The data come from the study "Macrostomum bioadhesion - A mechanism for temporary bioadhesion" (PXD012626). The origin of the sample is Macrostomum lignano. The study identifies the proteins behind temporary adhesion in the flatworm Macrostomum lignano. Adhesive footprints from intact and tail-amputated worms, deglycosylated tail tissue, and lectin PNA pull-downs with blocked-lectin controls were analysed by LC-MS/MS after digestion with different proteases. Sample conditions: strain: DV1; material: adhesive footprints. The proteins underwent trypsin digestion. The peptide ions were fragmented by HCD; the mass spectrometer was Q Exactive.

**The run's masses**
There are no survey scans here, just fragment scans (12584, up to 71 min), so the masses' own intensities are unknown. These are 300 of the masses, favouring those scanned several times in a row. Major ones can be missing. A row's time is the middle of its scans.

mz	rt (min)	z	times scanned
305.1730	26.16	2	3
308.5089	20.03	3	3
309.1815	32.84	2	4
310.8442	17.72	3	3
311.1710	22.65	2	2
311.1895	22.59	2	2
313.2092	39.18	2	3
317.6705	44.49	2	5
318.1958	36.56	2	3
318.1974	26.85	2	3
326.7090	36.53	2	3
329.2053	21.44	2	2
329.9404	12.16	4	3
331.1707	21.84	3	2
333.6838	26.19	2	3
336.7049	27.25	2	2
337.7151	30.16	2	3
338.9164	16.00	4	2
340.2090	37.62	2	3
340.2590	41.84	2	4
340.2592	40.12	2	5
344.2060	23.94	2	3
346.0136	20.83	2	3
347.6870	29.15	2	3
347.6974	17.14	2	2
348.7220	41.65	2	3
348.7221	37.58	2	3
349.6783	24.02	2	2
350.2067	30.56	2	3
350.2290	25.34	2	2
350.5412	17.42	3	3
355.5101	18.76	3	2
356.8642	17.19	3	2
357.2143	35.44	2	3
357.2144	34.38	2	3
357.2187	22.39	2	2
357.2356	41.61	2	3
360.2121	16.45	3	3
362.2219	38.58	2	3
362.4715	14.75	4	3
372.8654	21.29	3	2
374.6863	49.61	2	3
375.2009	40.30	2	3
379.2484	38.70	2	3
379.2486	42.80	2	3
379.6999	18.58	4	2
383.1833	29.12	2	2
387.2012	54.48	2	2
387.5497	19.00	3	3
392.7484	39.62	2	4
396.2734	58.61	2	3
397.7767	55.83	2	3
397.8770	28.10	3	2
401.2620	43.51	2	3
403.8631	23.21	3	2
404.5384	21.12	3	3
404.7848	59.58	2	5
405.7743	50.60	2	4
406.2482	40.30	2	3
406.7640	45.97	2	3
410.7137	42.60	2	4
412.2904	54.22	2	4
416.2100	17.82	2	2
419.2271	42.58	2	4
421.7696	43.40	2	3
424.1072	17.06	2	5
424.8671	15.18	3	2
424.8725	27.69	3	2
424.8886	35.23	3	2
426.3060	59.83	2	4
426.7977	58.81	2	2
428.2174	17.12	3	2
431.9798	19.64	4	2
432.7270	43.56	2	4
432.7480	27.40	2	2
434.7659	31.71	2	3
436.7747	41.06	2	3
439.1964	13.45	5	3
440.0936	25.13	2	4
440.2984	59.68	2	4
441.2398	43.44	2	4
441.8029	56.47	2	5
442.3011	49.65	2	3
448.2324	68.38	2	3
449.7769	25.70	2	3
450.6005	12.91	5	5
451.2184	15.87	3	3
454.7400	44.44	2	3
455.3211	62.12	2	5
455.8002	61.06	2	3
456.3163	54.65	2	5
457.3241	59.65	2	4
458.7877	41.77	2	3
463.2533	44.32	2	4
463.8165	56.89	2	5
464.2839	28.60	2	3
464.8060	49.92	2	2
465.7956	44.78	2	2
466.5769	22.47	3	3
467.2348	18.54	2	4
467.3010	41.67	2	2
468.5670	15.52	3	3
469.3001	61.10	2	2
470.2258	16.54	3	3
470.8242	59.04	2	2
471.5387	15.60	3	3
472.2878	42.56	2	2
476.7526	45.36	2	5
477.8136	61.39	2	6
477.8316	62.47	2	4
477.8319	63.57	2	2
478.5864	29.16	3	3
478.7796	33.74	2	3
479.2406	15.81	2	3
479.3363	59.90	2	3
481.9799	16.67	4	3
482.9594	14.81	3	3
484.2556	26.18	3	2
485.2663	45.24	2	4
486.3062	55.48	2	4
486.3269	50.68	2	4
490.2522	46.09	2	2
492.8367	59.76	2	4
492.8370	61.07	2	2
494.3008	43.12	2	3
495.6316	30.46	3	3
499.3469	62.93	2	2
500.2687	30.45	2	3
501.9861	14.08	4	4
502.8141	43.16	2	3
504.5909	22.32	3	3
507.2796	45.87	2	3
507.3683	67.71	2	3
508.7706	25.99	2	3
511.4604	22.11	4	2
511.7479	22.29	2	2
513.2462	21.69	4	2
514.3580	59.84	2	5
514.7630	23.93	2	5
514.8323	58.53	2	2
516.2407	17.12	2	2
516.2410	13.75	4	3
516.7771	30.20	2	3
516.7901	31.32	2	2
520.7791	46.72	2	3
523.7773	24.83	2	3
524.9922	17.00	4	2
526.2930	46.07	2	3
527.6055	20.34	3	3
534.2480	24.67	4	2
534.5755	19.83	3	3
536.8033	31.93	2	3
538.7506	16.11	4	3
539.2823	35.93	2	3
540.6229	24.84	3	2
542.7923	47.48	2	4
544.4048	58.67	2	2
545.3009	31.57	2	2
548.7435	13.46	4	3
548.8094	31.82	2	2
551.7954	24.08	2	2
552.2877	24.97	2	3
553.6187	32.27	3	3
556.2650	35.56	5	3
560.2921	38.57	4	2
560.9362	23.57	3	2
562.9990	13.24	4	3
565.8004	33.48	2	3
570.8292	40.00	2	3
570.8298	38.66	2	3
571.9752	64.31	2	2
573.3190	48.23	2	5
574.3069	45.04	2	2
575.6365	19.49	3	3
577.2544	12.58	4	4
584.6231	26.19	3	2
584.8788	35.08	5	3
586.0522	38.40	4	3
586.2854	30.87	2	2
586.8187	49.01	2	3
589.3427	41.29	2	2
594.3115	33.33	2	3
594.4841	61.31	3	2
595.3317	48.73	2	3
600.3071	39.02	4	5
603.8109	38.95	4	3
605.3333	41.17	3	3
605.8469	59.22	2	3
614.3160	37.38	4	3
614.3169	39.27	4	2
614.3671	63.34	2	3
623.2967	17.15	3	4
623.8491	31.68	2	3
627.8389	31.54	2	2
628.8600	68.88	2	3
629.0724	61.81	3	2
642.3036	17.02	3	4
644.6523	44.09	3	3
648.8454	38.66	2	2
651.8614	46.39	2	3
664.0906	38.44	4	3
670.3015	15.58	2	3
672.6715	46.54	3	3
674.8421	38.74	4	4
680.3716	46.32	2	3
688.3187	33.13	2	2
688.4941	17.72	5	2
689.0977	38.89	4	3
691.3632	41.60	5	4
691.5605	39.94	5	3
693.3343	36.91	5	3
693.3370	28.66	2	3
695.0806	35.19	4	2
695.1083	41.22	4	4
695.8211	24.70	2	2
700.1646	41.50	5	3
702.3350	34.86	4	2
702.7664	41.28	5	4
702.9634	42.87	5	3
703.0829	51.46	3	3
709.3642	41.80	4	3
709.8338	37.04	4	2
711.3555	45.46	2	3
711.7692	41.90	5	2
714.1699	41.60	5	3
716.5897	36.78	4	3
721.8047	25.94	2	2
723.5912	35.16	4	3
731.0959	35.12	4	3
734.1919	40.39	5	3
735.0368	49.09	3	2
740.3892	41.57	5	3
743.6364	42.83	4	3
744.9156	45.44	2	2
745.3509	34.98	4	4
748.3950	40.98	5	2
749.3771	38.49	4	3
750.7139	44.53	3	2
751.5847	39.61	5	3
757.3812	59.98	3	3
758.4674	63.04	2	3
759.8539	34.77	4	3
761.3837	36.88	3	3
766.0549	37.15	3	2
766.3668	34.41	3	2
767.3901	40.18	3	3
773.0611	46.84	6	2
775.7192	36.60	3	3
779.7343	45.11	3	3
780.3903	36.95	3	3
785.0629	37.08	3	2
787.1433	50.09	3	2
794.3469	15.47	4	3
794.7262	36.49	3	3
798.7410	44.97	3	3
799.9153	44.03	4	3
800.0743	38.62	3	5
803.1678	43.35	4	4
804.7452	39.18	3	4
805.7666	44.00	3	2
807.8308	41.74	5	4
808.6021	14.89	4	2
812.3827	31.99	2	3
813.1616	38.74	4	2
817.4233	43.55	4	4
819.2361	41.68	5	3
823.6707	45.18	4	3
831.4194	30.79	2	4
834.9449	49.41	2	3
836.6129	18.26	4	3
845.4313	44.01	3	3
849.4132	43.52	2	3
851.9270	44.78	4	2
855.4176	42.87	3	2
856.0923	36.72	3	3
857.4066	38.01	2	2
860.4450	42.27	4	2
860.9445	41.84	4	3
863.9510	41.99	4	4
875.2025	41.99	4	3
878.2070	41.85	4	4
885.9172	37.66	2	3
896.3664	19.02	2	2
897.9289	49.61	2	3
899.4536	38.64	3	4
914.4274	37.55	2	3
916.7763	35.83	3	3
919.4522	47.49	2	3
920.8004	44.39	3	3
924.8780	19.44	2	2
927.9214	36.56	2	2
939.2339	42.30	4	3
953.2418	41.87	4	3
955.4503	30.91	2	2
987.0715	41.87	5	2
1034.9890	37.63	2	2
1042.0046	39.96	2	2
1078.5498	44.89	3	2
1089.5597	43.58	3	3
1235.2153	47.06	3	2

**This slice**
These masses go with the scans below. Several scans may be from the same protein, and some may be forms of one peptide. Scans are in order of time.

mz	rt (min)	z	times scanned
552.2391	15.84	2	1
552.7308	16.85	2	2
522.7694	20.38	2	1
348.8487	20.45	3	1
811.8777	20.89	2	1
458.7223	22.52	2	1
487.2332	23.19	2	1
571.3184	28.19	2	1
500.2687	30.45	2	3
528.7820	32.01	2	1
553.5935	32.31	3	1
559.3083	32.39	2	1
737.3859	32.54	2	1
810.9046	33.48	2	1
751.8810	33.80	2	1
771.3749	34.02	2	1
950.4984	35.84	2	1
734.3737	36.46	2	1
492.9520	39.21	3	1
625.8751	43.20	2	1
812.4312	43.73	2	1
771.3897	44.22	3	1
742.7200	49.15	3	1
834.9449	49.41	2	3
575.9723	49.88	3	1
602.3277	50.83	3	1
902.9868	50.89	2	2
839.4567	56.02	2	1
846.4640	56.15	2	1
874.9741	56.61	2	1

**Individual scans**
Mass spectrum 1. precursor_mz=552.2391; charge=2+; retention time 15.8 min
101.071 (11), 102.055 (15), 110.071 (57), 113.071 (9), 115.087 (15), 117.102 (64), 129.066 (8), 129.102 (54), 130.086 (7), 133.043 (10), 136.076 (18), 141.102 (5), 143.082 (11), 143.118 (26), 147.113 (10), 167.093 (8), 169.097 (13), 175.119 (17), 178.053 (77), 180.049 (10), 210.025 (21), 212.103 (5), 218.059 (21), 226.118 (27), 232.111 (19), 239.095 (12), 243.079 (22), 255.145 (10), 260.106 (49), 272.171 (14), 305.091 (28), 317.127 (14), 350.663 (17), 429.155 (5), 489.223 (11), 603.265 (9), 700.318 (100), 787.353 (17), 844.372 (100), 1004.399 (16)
Candidate: VC(+57.02)GSPNGC(+57.02)PR - firm
Peak identities:
y_6	700.318
y_8	844.372
b_2	260.106
internal C(+57.02)GS	305.091
internal C(+57.02)G	218.059
a_2	232.111
y_7	787.353
y_6^2	350.663
y_1	175.119
y_9	1004.399
y_2	272.171
b_3	317.127
y_4	489.223
imm C(cam)	133.043
y_2-NH3	255.145
y_5	603.265
internal PNGC(+57.02)	429.155
internal PN	212.103

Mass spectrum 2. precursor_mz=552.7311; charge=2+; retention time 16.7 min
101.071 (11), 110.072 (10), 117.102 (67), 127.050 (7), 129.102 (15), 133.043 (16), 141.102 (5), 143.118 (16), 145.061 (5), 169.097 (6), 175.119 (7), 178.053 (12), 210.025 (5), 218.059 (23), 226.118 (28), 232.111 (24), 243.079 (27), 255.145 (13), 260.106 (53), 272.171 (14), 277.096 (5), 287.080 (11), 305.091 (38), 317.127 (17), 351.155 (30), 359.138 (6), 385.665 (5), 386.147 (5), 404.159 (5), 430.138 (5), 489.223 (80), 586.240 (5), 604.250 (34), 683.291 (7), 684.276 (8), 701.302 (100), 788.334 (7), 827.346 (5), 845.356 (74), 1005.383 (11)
Compared with scan 1, this peptide measures about 0.98 Da heavier. The peaks in common include scan 1's b_2, b_3, y_1, y_2 and y_4. Shifted by that mass, divided by the ion's charge: scan 1's y_5 to 604.250, y_6 to 701.302, y_6^2 to 351.155, y_7 to 788.334, y_8 to 845.356.
Candidate: VC(+57.02)GSPN(+0.98)GC(+57.02)PR - firm
Peak identities:
y_6	701.302
y_4	489.223
y_8	845.356
b_2	260.106
internal C(+57.02)GS	305.091
y_5	604.250
y_6^2	351.155
a_2	232.111
internal C(+57.02)G	218.059
b_3	317.127
imm C(cam)	133.043
y_2	272.171
y_2-NH3	255.145
internal C(+57.02)GS-H2O	287.080
y_9	1005.383
y_6-NH3	684.276
y_1	175.119
y_7	788.334
internal GS-H2O	127.050
b_4	404.159
y_8-H2O	827.346
y_7-H2O^2	385.665
internal GS	145.061
internal PN(+0.98)GC(+57.02)	430.138
b_4-H2O	386.147

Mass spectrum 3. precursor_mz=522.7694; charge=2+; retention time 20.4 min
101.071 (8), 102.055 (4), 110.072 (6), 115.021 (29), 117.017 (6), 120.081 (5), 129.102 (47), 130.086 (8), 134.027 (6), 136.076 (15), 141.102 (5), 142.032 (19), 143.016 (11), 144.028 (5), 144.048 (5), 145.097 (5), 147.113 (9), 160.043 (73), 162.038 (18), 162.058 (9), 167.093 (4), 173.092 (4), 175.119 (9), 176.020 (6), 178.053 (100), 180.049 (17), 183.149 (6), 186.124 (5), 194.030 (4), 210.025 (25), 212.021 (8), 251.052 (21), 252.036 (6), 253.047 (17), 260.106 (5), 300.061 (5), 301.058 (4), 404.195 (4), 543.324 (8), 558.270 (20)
Candidate: KVC(+57.02)VPGPC(+57.02)K - good
Peak identities:
y_1-H2O	129.102
y_5	558.270
y_1	147.113
y_1-NH3	130.086
y_3	404.195

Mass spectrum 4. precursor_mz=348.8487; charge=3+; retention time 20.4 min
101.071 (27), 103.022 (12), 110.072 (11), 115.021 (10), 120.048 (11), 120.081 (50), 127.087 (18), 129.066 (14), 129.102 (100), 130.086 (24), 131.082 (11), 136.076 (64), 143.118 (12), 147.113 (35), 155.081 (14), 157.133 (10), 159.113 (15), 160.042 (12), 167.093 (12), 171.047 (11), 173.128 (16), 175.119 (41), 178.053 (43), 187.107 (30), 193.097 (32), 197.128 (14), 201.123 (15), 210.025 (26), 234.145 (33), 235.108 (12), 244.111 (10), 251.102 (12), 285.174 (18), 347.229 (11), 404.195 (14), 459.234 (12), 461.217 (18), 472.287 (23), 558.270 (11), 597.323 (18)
The same neutral mass as scan 3, in a different charge state and at about the same time. Shared peaks include that scan's y_1, y_3 and y_5.
Candidate: KVC(+57.02)VPGPC(+57.02)K - good
Peak identities:
y_1-H2O	129.102
y_1	147.113
y_1-NH3	130.086
y_4	461.217
y_3	404.195
y_5	558.270

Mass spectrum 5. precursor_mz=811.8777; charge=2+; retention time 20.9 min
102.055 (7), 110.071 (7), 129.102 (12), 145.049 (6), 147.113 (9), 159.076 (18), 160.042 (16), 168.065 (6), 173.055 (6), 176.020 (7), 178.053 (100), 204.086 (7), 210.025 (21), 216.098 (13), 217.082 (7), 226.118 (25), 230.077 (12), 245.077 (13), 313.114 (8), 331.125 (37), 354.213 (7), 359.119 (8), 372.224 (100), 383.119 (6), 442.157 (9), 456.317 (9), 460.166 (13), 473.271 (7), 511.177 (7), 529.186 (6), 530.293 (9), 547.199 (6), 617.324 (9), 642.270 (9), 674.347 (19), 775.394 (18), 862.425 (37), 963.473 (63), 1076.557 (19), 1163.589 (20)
Candidate: TGGDESLTSTGSGTPQK - firm
Peak identities:
y_3	372.224
y_10	963.473
y_9	862.425
b_4	331.125
internal PQ	226.118
y_12	1163.589
y_7	674.347
y_11	1076.557
b_2	159.076
y_8	775.394
internal DE	245.077
b_3	216.098
b_5	460.166
internal GGD	230.077
y_1-H2O	129.102
y_1	147.113
b_7-H2O	642.270
y_5	530.293
b_5-H2O	442.157
y_6	617.324
b_4-H2O	313.114
internal GGDE	359.119
internal ES	217.082
y_3-H2O	354.213
y_4	473.271
imm E	102.055
b_6	547.199
internal GD	173.055
b_6-H2O	529.186

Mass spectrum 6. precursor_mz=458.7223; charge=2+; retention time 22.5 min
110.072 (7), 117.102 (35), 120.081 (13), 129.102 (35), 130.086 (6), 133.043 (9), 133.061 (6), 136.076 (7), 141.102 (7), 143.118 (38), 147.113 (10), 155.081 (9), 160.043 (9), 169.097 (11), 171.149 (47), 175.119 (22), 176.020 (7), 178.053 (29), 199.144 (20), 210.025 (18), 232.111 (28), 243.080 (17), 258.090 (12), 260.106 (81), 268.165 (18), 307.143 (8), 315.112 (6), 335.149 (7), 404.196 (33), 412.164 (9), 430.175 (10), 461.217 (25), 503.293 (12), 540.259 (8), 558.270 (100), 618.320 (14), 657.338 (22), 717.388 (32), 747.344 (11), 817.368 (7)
Compared with scan 3, this peptide measures about 128.09 Da lighter. The peaks in common include that scan's y_1, y_3 and y_5.
Candidate: VC(+57.02)VPGPC(+57.02)K - firm
Peak identities:
y_5	558.270
b_2	260.106
y_1-H2O	129.102
y_3	404.196
a_2	232.111
y_4	461.217
y_6	657.338
y_1	147.113
imm C(cam)	133.043
internal PGPC(+57.02)	412.164
y_2	307.143
y_7	817.368
internal GPC(+57.02)	315.112
y_1-NH3	130.086

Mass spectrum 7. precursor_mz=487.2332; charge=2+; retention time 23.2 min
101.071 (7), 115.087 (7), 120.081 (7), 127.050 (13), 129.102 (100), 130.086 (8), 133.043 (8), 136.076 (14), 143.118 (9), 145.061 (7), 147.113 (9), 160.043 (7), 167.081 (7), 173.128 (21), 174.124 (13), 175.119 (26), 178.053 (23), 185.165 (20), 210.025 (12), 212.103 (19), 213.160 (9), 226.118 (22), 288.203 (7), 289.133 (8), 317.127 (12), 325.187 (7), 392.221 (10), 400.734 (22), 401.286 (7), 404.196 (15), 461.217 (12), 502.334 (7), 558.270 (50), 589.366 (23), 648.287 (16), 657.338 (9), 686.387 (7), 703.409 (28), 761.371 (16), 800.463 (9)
Relative to scan 6, this peptide measures about 57.02 Da heavier. Shared peaks include scan 6's y_1, y_3, y_4, y_5 and y_6. Shifted by that mass: scan 6's b_2 to 317.127.
Candidate: (+57.02)-VC(+57.02)VPGPC(+57.02)K - good
Peak identities:
a_1	129.102
y_5	558.270
y_3	404.196
y_4	461.217
b_2	317.127
y_6	657.338
y_1	147.113
a_2	289.133
y_1-NH3	130.086
imm C(cam)	133.043

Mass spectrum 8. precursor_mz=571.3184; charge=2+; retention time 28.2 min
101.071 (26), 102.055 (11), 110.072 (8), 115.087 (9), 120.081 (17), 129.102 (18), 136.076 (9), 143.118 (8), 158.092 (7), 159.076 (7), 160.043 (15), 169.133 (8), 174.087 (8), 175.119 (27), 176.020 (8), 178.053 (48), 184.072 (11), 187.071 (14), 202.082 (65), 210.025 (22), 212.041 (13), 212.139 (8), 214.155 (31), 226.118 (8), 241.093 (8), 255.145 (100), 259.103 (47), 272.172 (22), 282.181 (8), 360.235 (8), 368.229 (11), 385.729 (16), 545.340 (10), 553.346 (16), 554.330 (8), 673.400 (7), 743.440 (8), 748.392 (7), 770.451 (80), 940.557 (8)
Candidate: NSGLPQGTLVR - firm
Peak identities:
y_7	770.451
b_2	202.082
b_3	259.103
y_1	175.119
imm Q	101.071
y_7^2	385.729
b_2-H2O	184.072
y_5	545.340
b_3-H2O	241.093
a_2	174.087
y_9	940.557
y_6	673.400
y_1-NH3	158.092

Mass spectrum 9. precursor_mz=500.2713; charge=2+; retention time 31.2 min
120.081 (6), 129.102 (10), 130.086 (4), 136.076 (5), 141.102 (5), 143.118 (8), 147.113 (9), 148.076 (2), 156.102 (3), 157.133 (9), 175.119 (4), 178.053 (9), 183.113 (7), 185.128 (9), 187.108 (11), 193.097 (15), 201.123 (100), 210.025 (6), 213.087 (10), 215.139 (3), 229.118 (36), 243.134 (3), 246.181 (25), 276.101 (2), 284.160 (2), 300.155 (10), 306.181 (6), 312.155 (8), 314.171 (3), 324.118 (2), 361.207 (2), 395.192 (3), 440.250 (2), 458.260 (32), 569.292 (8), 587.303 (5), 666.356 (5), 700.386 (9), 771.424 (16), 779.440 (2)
Candidate: DLALEPDVK - firm
Peak identities:
a_2	201.123
b_2	229.118
y_4	458.260
y_2	246.181
y_7	771.424
b_3	300.155
internal PD	213.087
y_1-H2O	129.102
y_1	147.113
internal LA-CO	157.133
internal LA	185.128
y_6	700.386
internal PDV	312.155
y_5-H2O	569.292
y_5	587.303
y_1-NH3	130.086
internal LE-CO	215.139
internal ALE	314.171
internal LE	243.134
y_3	361.207
y_4-H2O	440.250

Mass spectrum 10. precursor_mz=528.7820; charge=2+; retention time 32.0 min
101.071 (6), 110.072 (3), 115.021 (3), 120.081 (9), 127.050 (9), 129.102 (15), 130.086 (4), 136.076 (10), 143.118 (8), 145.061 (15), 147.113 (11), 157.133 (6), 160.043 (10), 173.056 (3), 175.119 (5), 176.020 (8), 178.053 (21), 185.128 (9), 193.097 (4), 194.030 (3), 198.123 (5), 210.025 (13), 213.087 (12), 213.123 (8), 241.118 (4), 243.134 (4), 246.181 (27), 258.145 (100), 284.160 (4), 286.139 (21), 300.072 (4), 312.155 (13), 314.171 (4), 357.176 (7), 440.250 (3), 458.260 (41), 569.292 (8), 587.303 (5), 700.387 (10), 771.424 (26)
Compared with scan 9, this peptide measures about 57.02 Da heavier. The peaks in common include scan 9's y_1, y_2, y_4, y_5, y_6 and y_7. Moved by the same mass: that scan's b_2 to 286.139, b_3 to 357.176.
Candidate: (+57.02)-DLALEPDVK - good; or D(+57.02)LALEPDVK - speculative
The peaks do not settle the modification site.
Peak identities (first sequence):
a_2	258.145
y_4	458.260
y_2	246.181
y_7	771.424
b_2	286.139
a_1	145.061
y_1-H2O	129.102
internal PDV	312.155
internal PD	213.087
y_1	147.113
y_6	700.387
internal LA	185.128
y_5-H2O	569.292
b_3	357.176
internal LA-CO	157.133
y_5	587.303
y_1-NH3	130.086
internal ALE	314.171
internal LE	243.134
y_4-H2O	440.250
b_1	173.056

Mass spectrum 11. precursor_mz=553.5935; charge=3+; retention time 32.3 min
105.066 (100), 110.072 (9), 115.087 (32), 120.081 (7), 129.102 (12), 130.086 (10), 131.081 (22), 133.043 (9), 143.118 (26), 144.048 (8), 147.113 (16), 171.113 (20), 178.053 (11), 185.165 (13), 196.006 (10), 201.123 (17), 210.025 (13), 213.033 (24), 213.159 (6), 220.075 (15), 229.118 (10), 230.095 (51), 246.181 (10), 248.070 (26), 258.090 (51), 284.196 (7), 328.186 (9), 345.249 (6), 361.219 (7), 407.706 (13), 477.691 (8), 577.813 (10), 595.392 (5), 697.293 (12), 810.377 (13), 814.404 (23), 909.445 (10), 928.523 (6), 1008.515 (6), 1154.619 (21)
Candidate: SC(+57.02)PC(+57.02)PEGFEHIVVK - firm
Peak identities:
b_2	248.070
y_10	1154.619
y_1	147.113
a_2	220.075
y_1-H2O	129.102
internal PEGFEH	697.293
y_2	246.181
y_10^2	577.813
y_1-NH3	130.086
imm H	110.072
imm C(cam)	133.043
imm F	120.081
y_8	928.523
y_3	345.249
y_5	595.392

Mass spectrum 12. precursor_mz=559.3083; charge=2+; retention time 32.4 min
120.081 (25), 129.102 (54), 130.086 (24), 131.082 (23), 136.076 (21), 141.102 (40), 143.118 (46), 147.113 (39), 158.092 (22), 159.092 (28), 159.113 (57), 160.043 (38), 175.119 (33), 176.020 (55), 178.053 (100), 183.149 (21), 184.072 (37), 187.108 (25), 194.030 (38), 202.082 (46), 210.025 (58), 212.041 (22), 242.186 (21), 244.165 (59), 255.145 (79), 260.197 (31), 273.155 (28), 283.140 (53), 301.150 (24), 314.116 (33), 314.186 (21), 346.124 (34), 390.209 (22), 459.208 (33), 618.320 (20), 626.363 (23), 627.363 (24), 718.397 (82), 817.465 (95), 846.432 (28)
Candidate: GGSVVSEELLK - firm
Peak identities:
y_7	817.465
y_6	718.397
y_1-H2O	129.102
b_4-H2O	283.140
b_3	202.082
y_1	147.113
b_3-H2O	184.072
internal SEE	346.124
internal SEEL	459.208
y_2	260.197
a_4	273.155
b_4	301.150
y_1-NH3	130.086
y_2-H2O	242.186

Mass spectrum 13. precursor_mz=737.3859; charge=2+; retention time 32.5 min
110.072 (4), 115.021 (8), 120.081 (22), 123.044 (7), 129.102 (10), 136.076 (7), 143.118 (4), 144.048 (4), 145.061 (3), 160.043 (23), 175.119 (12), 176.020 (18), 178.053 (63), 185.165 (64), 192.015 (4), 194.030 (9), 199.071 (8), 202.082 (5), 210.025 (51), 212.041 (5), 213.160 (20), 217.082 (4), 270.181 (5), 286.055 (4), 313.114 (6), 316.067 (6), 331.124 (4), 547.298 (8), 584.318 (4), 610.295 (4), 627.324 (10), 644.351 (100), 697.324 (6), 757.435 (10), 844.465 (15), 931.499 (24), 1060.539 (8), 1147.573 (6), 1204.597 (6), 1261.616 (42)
Candidate: IVGGSESSLPPQFR - firm
Peak identities:
y_5	644.351
a_2	185.165
y_12	1261.616
y_8	931.499
imm F	120.081
b_2	213.160
y_7	844.465
y_1	175.119
y_6	757.435
y_5-NH3	627.324
y_9	1060.539
y_4	547.298
internal SE-H2O	199.071
y_11	1204.597
y_10	1147.573
b_3	270.181
internal GGS	202.082
internal GGSE	331.124
internal SE	217.082
internal GS	145.061

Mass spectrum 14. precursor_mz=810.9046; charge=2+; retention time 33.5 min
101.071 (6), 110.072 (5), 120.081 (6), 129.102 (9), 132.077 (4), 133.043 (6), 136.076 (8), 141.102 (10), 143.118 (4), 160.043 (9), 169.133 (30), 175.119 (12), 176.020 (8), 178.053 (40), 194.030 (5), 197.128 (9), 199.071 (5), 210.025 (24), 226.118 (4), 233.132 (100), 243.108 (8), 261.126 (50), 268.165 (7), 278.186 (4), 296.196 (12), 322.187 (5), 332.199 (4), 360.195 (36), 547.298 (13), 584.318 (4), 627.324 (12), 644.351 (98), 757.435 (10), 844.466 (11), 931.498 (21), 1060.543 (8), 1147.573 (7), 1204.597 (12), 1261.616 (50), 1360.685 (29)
Against scan 13, this peptide measures about 147.04 Da heavier. Recurring here: scan 13's y_5, y_6, y_7, y_8, y_9, y_10, y_11 and y_12. Shifted by that mass: that scan's b_2 to 360.195 (b_3 here).
Candidate: M(+15.99)IVGGSESSLPPQFR - firm
Peak identities:
a_2	233.132
y_5	644.351
b_2	261.126
y_12	1261.616
b_3	360.195
y_13	1360.685
y_8	931.498
y_4	547.298
y_1	175.119
b_3-CH4SO	296.196
y_11	1204.597
y_5-NH3	627.324
y_7	844.466
y_6	757.435
b_2-CH4SO	197.128
y_9	1060.543
y_10	1147.573
imm Q	101.071
imm F	120.081
y_2	322.187
a_3	332.199
internal PQ	226.118

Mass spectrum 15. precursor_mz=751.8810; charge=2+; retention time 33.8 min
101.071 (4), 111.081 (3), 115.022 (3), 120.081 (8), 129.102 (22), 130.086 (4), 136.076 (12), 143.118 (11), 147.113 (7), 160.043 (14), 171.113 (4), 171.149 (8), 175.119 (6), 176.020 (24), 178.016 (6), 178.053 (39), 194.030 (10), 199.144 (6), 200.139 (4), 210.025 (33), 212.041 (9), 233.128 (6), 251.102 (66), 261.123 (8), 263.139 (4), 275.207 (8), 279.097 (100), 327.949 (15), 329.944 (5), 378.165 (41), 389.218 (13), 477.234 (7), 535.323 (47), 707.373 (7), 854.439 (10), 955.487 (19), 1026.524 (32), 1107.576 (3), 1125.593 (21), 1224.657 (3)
Candidate: DYVVATFGDPYKK - firm
Peak identities:
b_2	279.097
a_2	251.102
y_4	535.323
b_3	378.165
y_9	1026.524
y_1-H2O	129.102
y_10	1125.593
y_8	955.487
internal PYK	389.218
imm Y	136.076
internal VA-CO	143.118
y_7	854.439
internal VV-CO	171.149
imm F	120.081
internal PY	261.123
y_2	275.207
y_6	707.373
y_1	147.113
b_4	477.234
internal VV	199.144
internal PY-CO	233.128
internal YV	263.139
y_1-NH3	130.086
internal VA	171.113
y_11	1224.657
y_10-H2O	1107.576

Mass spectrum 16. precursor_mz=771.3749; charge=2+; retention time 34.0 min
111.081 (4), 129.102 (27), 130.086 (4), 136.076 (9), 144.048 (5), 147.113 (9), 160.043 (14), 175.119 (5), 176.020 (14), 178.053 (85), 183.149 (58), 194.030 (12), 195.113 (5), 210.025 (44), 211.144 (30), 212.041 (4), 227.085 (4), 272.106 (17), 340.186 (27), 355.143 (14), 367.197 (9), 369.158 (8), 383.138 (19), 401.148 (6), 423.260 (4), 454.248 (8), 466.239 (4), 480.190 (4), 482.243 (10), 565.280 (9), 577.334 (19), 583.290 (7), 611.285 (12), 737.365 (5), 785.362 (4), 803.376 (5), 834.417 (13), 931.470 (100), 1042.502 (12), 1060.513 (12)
Candidate: C(+39.99)KPIEPPC(+57.02)PLGYK - fair
Peak identities:
y_8	931.470
y_1-H2O	129.102
internal PIE	340.186
y_5	577.334
b_2	272.106
internal PPC(+57.02)	355.143
y_7	834.417
b_5	611.285
y_9-H2O	1042.502
y_9	1060.513
b_4	482.243
y_1	147.113
internal PPC(+57.02)PL	565.280
imm Y	136.076
y_3	367.197
b_3	369.158
a_4	454.248
a_5	583.290
y_6	737.365
y_1-NH3	130.086
y_8^2	466.239

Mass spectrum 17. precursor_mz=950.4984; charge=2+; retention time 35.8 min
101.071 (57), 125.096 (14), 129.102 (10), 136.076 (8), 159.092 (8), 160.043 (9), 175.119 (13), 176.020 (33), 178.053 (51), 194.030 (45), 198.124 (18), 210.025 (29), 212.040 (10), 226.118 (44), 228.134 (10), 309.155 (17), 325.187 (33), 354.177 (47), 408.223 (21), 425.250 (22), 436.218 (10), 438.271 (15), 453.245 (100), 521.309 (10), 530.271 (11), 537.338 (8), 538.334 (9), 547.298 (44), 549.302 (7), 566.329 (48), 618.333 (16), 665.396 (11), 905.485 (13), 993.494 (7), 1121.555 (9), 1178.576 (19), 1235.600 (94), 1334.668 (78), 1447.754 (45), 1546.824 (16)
Candidate: (+57.02)-APQVIVGGSESSLAPQFR - fair
Peak identities:
b_4	453.245
y_12	1235.600
y_13	1334.668
a_1	101.071
b_5	566.329
b_3	354.177
y_14	1447.754
y_4	547.298
b_2	226.118
internal PQV	325.187
a_4	425.250
y_11	1178.576
a_2	198.124
y_5	618.333
y_15	1546.824
internal PQVI	438.271
y_8	905.485
y_1	175.119
y_4-NH3	530.271
b_6	665.396
internal QV	228.134
b_4-NH3	436.218
a_5	538.334
y_10	1121.555
internal PQVIV	537.338
b_5-NH3	549.302

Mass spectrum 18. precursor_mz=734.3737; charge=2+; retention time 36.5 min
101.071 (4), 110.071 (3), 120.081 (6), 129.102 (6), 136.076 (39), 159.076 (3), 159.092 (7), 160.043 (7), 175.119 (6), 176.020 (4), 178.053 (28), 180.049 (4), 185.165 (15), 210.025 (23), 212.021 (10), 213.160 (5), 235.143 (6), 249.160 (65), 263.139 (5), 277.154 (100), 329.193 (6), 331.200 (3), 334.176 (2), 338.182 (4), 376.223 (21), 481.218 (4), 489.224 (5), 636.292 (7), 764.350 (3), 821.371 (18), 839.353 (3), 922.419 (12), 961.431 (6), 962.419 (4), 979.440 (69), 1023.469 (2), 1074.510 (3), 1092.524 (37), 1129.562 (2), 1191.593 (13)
Candidate: LYVIGTGQFC(+57.02)GPR - firm
Peak identities:
b_2	277.154
y_9	979.440
a_2	249.160
imm Y	136.076
y_10	1092.524
b_3	376.223
y_7	821.371
internal VI-CO	185.165
y_11	1191.593
y_8	922.419
y_5	636.292
y_9-H2O	961.431
y_3	329.193
y_1	175.119
internal YV-CO	235.143
imm F	120.081
internal VI	213.160
internal YV	263.139
y_4	489.224
imm Q	101.071
y_9-NH3	962.419
y_9-H2O^2	481.218
y_6	764.350
y_10-H2O	1074.510
internal GT	159.076

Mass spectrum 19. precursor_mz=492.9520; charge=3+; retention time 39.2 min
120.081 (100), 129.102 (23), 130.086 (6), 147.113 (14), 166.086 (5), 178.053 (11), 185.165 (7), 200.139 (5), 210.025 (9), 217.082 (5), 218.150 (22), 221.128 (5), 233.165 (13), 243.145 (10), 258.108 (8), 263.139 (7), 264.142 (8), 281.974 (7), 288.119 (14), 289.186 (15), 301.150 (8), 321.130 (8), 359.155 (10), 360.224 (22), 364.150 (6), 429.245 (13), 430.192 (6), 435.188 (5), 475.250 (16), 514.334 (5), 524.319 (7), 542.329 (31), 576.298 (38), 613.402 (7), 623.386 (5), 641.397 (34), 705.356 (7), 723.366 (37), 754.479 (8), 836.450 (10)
Candidate: KNSVLVLFTDAAAK - firm
Peak identities:
imm F	120.081
y_6	576.298
y_7	723.366
b_6	641.397
b_5	542.329
y_1-H2O	129.102
y_4	360.224
y_2	218.150
y_5	475.250
y_3	289.186
y_1	147.113
internal TDA	288.119
b_4	429.245
y_8	836.450
b_2	243.145
internal TDAA	359.155
internal NSV	301.150
internal DAA	258.108
b_7	754.479
a_6	613.402
b_5-H2O	524.319
y_7-H2O	705.356
y_1-NH3	130.086
internal FTD	364.150
b_6-H2O	623.386
internal FTDA	435.188
internal TD	217.082
a_5	514.334
y_2-H2O	200.139

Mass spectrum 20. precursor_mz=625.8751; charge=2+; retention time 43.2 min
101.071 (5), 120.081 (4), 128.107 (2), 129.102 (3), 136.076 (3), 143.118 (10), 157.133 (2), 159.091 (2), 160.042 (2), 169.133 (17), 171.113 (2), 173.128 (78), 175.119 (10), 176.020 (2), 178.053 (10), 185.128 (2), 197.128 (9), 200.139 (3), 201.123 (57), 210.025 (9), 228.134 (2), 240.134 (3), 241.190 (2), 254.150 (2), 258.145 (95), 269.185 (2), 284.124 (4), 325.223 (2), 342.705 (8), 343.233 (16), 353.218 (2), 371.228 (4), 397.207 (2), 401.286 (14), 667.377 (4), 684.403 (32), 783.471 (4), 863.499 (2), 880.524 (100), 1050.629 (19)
Candidate: TVGLPVPADLLR - firm
Peak identities:
y_8	880.524
b_3	258.145
a_2	173.128
b_2	201.123
y_6	684.403
y_10	1050.629
internal PV-CO	169.133
a_4	343.233
y_3	401.286
internal GL-CO	143.118
y_1	175.119
internal PV	197.128
y_6^2	342.705
internal PAD	284.124
y_6-NH3	667.377
b_4	371.228
y_7	783.471
b_3-H2O	240.134
internal PADL	397.207
b_4-H2O	353.218
y_8-NH3	863.499
internal GL	171.113

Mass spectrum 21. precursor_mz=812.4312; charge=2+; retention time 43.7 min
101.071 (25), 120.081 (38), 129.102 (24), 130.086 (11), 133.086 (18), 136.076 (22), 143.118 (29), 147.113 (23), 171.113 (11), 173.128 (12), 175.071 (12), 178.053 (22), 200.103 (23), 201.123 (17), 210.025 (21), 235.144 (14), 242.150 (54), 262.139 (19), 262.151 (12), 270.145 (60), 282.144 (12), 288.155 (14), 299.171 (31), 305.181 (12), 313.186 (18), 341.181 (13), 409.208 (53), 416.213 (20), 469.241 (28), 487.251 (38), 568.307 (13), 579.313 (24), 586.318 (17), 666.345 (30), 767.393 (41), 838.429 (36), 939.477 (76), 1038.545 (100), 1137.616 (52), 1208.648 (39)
Candidate: SSIQAVVTATSGIFDK - firm
Peak identities:
y_10	1038.545
y_9	939.477
b_3-H2O	270.145
internal IQ	242.150
y_3	409.208
y_11	1137.616
y_7	767.393
y_12	1208.648
b_5	487.251
imm F	120.081
y_8	838.429
internal QAV	299.171
y_6	666.345
internal AV-CO	143.118
b_5-H2O	469.241
imm Q	101.071
y_5	579.313
y_1-H2O	129.102
y_1	147.113
internal QA	200.103
b_4	416.213
y_2	262.139
internal IQA	313.186
internal SI	201.123
b_6	586.318
b_3	288.155
b_6-H2O	568.307
b_2	175.071
internal SI-CO	173.128
internal AV	171.113
y_1-NH3	130.086

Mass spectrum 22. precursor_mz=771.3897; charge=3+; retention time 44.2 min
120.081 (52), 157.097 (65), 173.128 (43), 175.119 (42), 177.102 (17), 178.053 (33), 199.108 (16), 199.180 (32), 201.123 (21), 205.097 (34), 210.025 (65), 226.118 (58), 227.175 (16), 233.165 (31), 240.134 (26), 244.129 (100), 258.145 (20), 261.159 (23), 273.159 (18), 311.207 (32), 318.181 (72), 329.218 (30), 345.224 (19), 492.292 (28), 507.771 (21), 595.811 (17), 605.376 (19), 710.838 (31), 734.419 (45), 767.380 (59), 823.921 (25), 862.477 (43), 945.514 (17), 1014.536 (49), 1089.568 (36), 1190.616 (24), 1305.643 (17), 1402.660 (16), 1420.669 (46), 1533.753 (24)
Candidate: not identified

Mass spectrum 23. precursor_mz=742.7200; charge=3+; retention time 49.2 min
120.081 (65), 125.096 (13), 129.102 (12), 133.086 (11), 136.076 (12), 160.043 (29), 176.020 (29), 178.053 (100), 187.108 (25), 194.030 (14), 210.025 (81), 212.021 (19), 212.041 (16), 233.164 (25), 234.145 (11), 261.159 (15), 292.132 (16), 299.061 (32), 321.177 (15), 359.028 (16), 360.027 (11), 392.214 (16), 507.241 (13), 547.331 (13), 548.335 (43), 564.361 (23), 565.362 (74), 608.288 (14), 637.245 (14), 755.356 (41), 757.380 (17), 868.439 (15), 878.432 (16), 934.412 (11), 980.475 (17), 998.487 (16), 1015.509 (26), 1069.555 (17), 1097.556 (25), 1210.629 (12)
Candidate: DVADRLSPGSVIFLFTDASSK picked at isotope +1 - firm
Peak identities:
imm F	120.081
y_7	755.356
y_9	1015.509
b_11	1097.556
a_2	187.108
b_10-H2O	980.475
a_11	1069.555
b_7	757.380
b_10	998.487
y_4	392.214
y_3	321.177
y_8	868.439
y_6	608.288
y_5	507.241
y_1-H2O	129.102
y_2	234.145

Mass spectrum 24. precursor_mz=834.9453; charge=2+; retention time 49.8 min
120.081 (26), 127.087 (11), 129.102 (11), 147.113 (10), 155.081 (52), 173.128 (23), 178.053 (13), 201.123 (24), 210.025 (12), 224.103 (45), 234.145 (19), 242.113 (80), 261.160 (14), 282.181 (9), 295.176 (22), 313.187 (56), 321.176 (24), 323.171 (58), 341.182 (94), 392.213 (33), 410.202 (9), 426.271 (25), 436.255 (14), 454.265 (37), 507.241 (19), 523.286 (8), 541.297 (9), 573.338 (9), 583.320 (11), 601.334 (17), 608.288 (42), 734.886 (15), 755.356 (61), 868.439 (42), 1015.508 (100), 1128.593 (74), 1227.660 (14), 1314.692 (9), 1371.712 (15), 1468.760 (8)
Candidate: LSPGSVIFLFTDASSK - firm
Peak identities:
y_9	1015.508
internal PGSV	341.182
internal SPG	242.113
y_10	1128.593
y_7	755.356
internal PG	155.081
internal SPG-H2O	224.103
y_6	608.288
y_8	868.439
internal PGSVI	454.265
y_4	392.213
imm F	120.081
b_2	201.123
y_3	321.176
a_2	173.128
y_5	507.241
y_2	234.145
internal PGSVIF	601.334
y_14^2	734.886
y_13	1371.712
y_11	1227.660
internal IF	261.160
y_1-H2O	129.102
internal PG-CO	127.087
y_1	147.113
y_12	1314.692
b_6	541.297
b_6-H2O	523.286
y_14	1468.760

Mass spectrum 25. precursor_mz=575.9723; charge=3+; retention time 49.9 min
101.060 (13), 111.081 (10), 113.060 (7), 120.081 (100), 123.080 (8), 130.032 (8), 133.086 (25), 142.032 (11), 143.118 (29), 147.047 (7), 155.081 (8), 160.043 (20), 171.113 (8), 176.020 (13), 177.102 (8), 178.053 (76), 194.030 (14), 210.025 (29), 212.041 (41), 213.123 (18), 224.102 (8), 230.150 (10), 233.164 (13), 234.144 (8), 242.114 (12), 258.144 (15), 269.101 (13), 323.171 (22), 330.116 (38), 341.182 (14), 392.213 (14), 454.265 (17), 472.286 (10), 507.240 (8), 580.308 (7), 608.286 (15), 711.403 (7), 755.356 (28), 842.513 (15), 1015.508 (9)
Relative to scan 24, the neutral mass is about 57.02 Da heavier. Shared peaks include that scan's y_2, y_4, y_5, y_6, y_7 and y_9. Shifted by that mass: scan 24's b_2 to 258.144.
Candidate: (+57.02)-LSPGSVIFLFTDASSK - good
Peak identities:
imm F	120.081
a_1	143.118
y_7	755.356
internal PGSVI	454.265
y_6	608.286
b_2	258.144
internal PGSV	341.182
y_4	392.213
internal SPG	242.114
a_2	230.150
y_9	1015.508
y_5	507.240
b_1	171.113
internal SPG-H2O	224.102
y_2	234.144
b_7	711.403
b_6-H2O	580.308

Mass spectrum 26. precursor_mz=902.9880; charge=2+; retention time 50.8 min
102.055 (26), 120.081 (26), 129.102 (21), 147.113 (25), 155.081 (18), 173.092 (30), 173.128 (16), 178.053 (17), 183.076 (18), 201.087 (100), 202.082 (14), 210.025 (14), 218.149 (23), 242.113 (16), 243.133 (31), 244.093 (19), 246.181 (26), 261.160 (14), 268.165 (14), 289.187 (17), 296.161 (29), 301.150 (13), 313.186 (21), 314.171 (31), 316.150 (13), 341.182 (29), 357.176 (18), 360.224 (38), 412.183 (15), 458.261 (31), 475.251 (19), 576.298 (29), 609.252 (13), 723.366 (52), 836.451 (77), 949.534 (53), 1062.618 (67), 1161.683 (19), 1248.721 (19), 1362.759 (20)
Candidate: EALENSVLILFTDAAAK - firm
Peak identities:
b_2	201.087
y_8	836.451
y_10	1062.618
y_9	949.534
y_7	723.366
y_4	360.224
internal LE	243.133
b_3	314.171
a_2	173.092
y_6	576.298
b_3-H2O	296.161
a_1	102.055
imm F	120.081
y_1	147.113
y_2	218.149
y_1-H2O	129.102
y_13	1362.759
y_5	475.251
y_11	1161.683
internal EN	244.093
y_12	1248.721
b_2-H2O	183.076
internal LEN	357.176
y_3	289.187
internal NS	202.082
internal LF	261.160
internal NSV	301.150

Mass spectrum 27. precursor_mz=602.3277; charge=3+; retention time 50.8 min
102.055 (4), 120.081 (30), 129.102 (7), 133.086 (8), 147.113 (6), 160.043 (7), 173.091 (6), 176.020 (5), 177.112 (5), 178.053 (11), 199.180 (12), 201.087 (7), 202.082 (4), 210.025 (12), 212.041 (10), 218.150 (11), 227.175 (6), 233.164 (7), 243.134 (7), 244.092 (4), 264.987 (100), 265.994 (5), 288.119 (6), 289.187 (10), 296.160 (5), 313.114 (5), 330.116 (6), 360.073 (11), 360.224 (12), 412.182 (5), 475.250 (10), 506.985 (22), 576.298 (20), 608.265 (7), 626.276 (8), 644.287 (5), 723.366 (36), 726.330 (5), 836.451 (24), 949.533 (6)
The same neutral mass as scan 26, in a different charge state and at about the same time. Shared peaks include that scan's y_2, y_3, y_4, y_5, y_6, y_7, y_8 and y_9.
Candidate: EALENSVLILFTDAAAK - firm
Peak identities:
y_7	723.366
imm F	120.081
y_8	836.451
y_6	576.298
y_4	360.224
internal LI-CO	199.180
y_2	218.150
y_5	475.250
y_3	289.187
b_6-H2O	626.276
b_2	201.087
y_1-H2O	129.102
internal LE	243.134
internal LI	227.175
y_1	147.113
y_9	949.533
internal TDA	288.119
a_2	173.091
b_7-NH3	726.330
b_6	644.287
b_3-H2O	296.160
internal EN	244.092
a_1	102.055
internal NS	202.082

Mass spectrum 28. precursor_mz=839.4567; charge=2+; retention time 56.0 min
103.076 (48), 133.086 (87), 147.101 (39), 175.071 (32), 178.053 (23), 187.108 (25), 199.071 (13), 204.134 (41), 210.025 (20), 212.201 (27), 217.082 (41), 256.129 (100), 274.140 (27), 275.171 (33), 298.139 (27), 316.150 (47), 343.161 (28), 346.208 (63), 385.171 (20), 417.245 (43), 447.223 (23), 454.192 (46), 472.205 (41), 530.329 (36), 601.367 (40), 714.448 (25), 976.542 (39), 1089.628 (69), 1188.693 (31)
Candidate: SSVSEVLDFLALAAAGK - firm
Peak identities:
b_3-H2O	256.129
y_11	1089.628
y_4	346.208
internal VSE	316.150
y_5	417.245
y_2	204.134
b_5-H2O	472.205
internal SE	217.082
y_7	601.367
y_10	976.542
y_6	530.329
y_3	275.171
b_2	175.071
y_12	1188.693
b_4-H2O	343.161
b_3	274.140
internal VSE-H2O	298.139
y_2-NH3	187.108
y_8	714.448
internal DFLA	447.223
internal SE-H2O	199.071

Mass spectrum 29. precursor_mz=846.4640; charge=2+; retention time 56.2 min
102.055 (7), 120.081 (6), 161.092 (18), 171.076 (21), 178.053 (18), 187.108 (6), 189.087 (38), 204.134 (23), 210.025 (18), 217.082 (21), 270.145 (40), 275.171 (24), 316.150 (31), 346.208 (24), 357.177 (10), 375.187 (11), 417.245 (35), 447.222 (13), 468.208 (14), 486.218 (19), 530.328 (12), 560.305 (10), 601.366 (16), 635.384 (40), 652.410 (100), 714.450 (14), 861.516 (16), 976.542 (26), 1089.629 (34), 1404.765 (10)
Candidate: TSVSEVLDFLALAAAGK - firm
Peak identities:
b_3-H2O	270.145
b_2	189.087
y_5	417.245
y_11	1089.629
internal VSE	316.150
y_10	976.542
y_4	346.208
y_3	275.171
y_2	204.134
b_2-H2O	171.076
internal SE	217.082
b_5-H2O	486.218
a_2	161.092
y_9	861.516
y_7	601.366
y_8	714.450
internal DFLA	447.222
y_6	530.328
b_4	375.187
b_4-H2O	357.177
y_14	1404.765
imm E	102.055
y_2-NH3	187.108
imm F	120.081

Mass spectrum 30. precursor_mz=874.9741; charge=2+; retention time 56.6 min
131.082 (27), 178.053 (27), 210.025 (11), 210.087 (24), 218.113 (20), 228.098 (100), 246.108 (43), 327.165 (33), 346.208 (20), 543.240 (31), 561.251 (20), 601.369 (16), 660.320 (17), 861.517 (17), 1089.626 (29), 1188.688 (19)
Candidate: (+57.02)-TSVSEVLDFLALAAAGK - tentative
Peak identities:
b_2-H2O	228.098
b_2	246.108
b_3-H2O	327.165
b_5-H2O	543.240
y_11	1089.626
a_1	131.082
y_4	346.208
b_5	561.251
a_2	218.113
y_12	1188.688
b_6	660.320
y_9	861.517
y_7	601.369

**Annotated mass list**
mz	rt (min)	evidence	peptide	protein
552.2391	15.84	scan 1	VC(+57.02)GSPNGC(+57.02)PR	VWFA domain-containing protein (A0A1I8H6R5)
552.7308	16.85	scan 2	VC(+57.02)GSPN(+0.98)GC(+57.02)PR	VWFA domain-containing protein (A0A1I8H6R5)
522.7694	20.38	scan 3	KVC(+57.02)VPGPC(+57.02)K	VWFA domain-containing protein (A0A1I8H6R5)
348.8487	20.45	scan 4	KVC(+57.02)VPGPC(+57.02)K	VWFA domain-containing protein (A0A1I8H6R5)
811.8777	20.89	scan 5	TGGDESLTSTGSGTPQK	a variant or close relative of Uncharacterized protein (A0A267FTS7)
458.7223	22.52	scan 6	VC(+57.02)VPGPC(+57.02)K	VWFA domain-containing protein (A0A1I8H6R5)
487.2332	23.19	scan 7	(+57.02)-VC(+57.02)VPGPC(+57.02)K	VWFA domain-containing protein (A0A1I8H6R5)
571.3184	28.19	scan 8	NSGLPQGTLVR	EF-hand domain-containing family member C2 (A0A267FRT0)
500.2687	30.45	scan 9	DLALEPDVK	VWFA domain-containing protein (A0A1I8H6R5)
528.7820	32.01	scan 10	(+57.02)-DLALEPDVK (site uncertain)	VWFA domain-containing protein (A0A1I8H6R5)
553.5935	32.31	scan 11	SC(+57.02)PC(+57.02)PEGFEHIVVK	VWFA domain-containing protein (A0A1I8H6R5)
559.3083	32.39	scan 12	GGSVVSEELLK	Uncharacterized protein (A0A267FTS7)
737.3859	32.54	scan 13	IVGGSESSLPPQFR	Uncharacterized protein (A0A267FTS7)
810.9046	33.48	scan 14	M(+15.99)IVGGSESSLPPQFR	Uncharacterized protein (A0A267FTS7)
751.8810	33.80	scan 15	DYVVATFGDPYKK	VWFA domain-containing protein (A0A1I8H6R5)
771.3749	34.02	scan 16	C(+39.99)KPIEPPC(+57.02)PLGYK (uncertain)	VWFA domain-containing protein (A0A1I8H6R5), if the peptide is right
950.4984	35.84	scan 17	(+57.02)-APQVIVGGSESSLAPQFR (uncertain)	Uncharacterized protein (A0A267FTS7), if the peptide is right
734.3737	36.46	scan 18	LYVIGTGQFC(+57.02)GPR	VWFA domain-containing protein (A0A1I8H6R5)
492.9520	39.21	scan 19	KNSVLVLFTDAAAK	VWFA domain-containing protein (A0A1I8H6R5)
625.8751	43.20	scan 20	TVGLPVPADLLR	EF-hand domain-containing family member C2 (A0A267FRT0)
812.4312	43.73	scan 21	SSIQAVVTATSGIFDK	VWFA domain-containing protein (A0A1I8H6R5)
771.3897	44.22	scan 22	no label	-
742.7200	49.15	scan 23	DVADRLSPGSVIFLFTDASSK picked at isotope +1	VWFA domain-containing protein (A0A1I8H6R5)
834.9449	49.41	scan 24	LSPGSVIFLFTDASSK	VWFA domain-containing protein (A0A1I8H6R5)
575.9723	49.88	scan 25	(+57.02)-LSPGSVIFLFTDASSK	VWFA domain-containing protein (A0A1I8H6R5)
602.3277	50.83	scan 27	EALENSVLILFTDAAAK	VWFA domain-containing protein (A0A1I8H6R5)
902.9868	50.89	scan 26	EALENSVLILFTDAAAK	VWFA domain-containing protein (A0A1I8H6R5)
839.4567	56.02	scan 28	SSVSEVLDFLALAAAGK	VWFA domain-containing protein (A0A1I8H6R5)
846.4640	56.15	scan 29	TSVSEVLDFLALAAAGK	a variant or close relative of VWFA domain-containing protein (A0A1I8H6R5)
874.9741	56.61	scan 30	(+57.02)-TSVSEVLDFLALAAAGK (only a guess)	a variant or close relative of VWFA domain-containing protein (A0A1I8H6R5), if the peptide is right

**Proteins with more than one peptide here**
- Scans 1, 2, 3, 4, 6, 7, 9, 10, 11, 15, 18, 19, 21, 23, 24, 25, 26, 27, 28 and 29: 14 peptides of VWFA domain-containing protein (A0A1I8H6R5) or of its close relatives. Scans 16 and 30 may belong here too.
- Scans 5, 12, 13 and 14: 4 peptides of Uncharacterized protein (BOX15_Mlig001234g2, A0A267FTS7) or of its close relatives. Scan 17 may belong here too.
- Scans 8 and 20: 2 peptides of EF-hand domain-containing family member C2 (BOX15_Mlig019958g2, A0A267FRT0). These scans cover residues 122-132 and 664-675 of its 753 residues.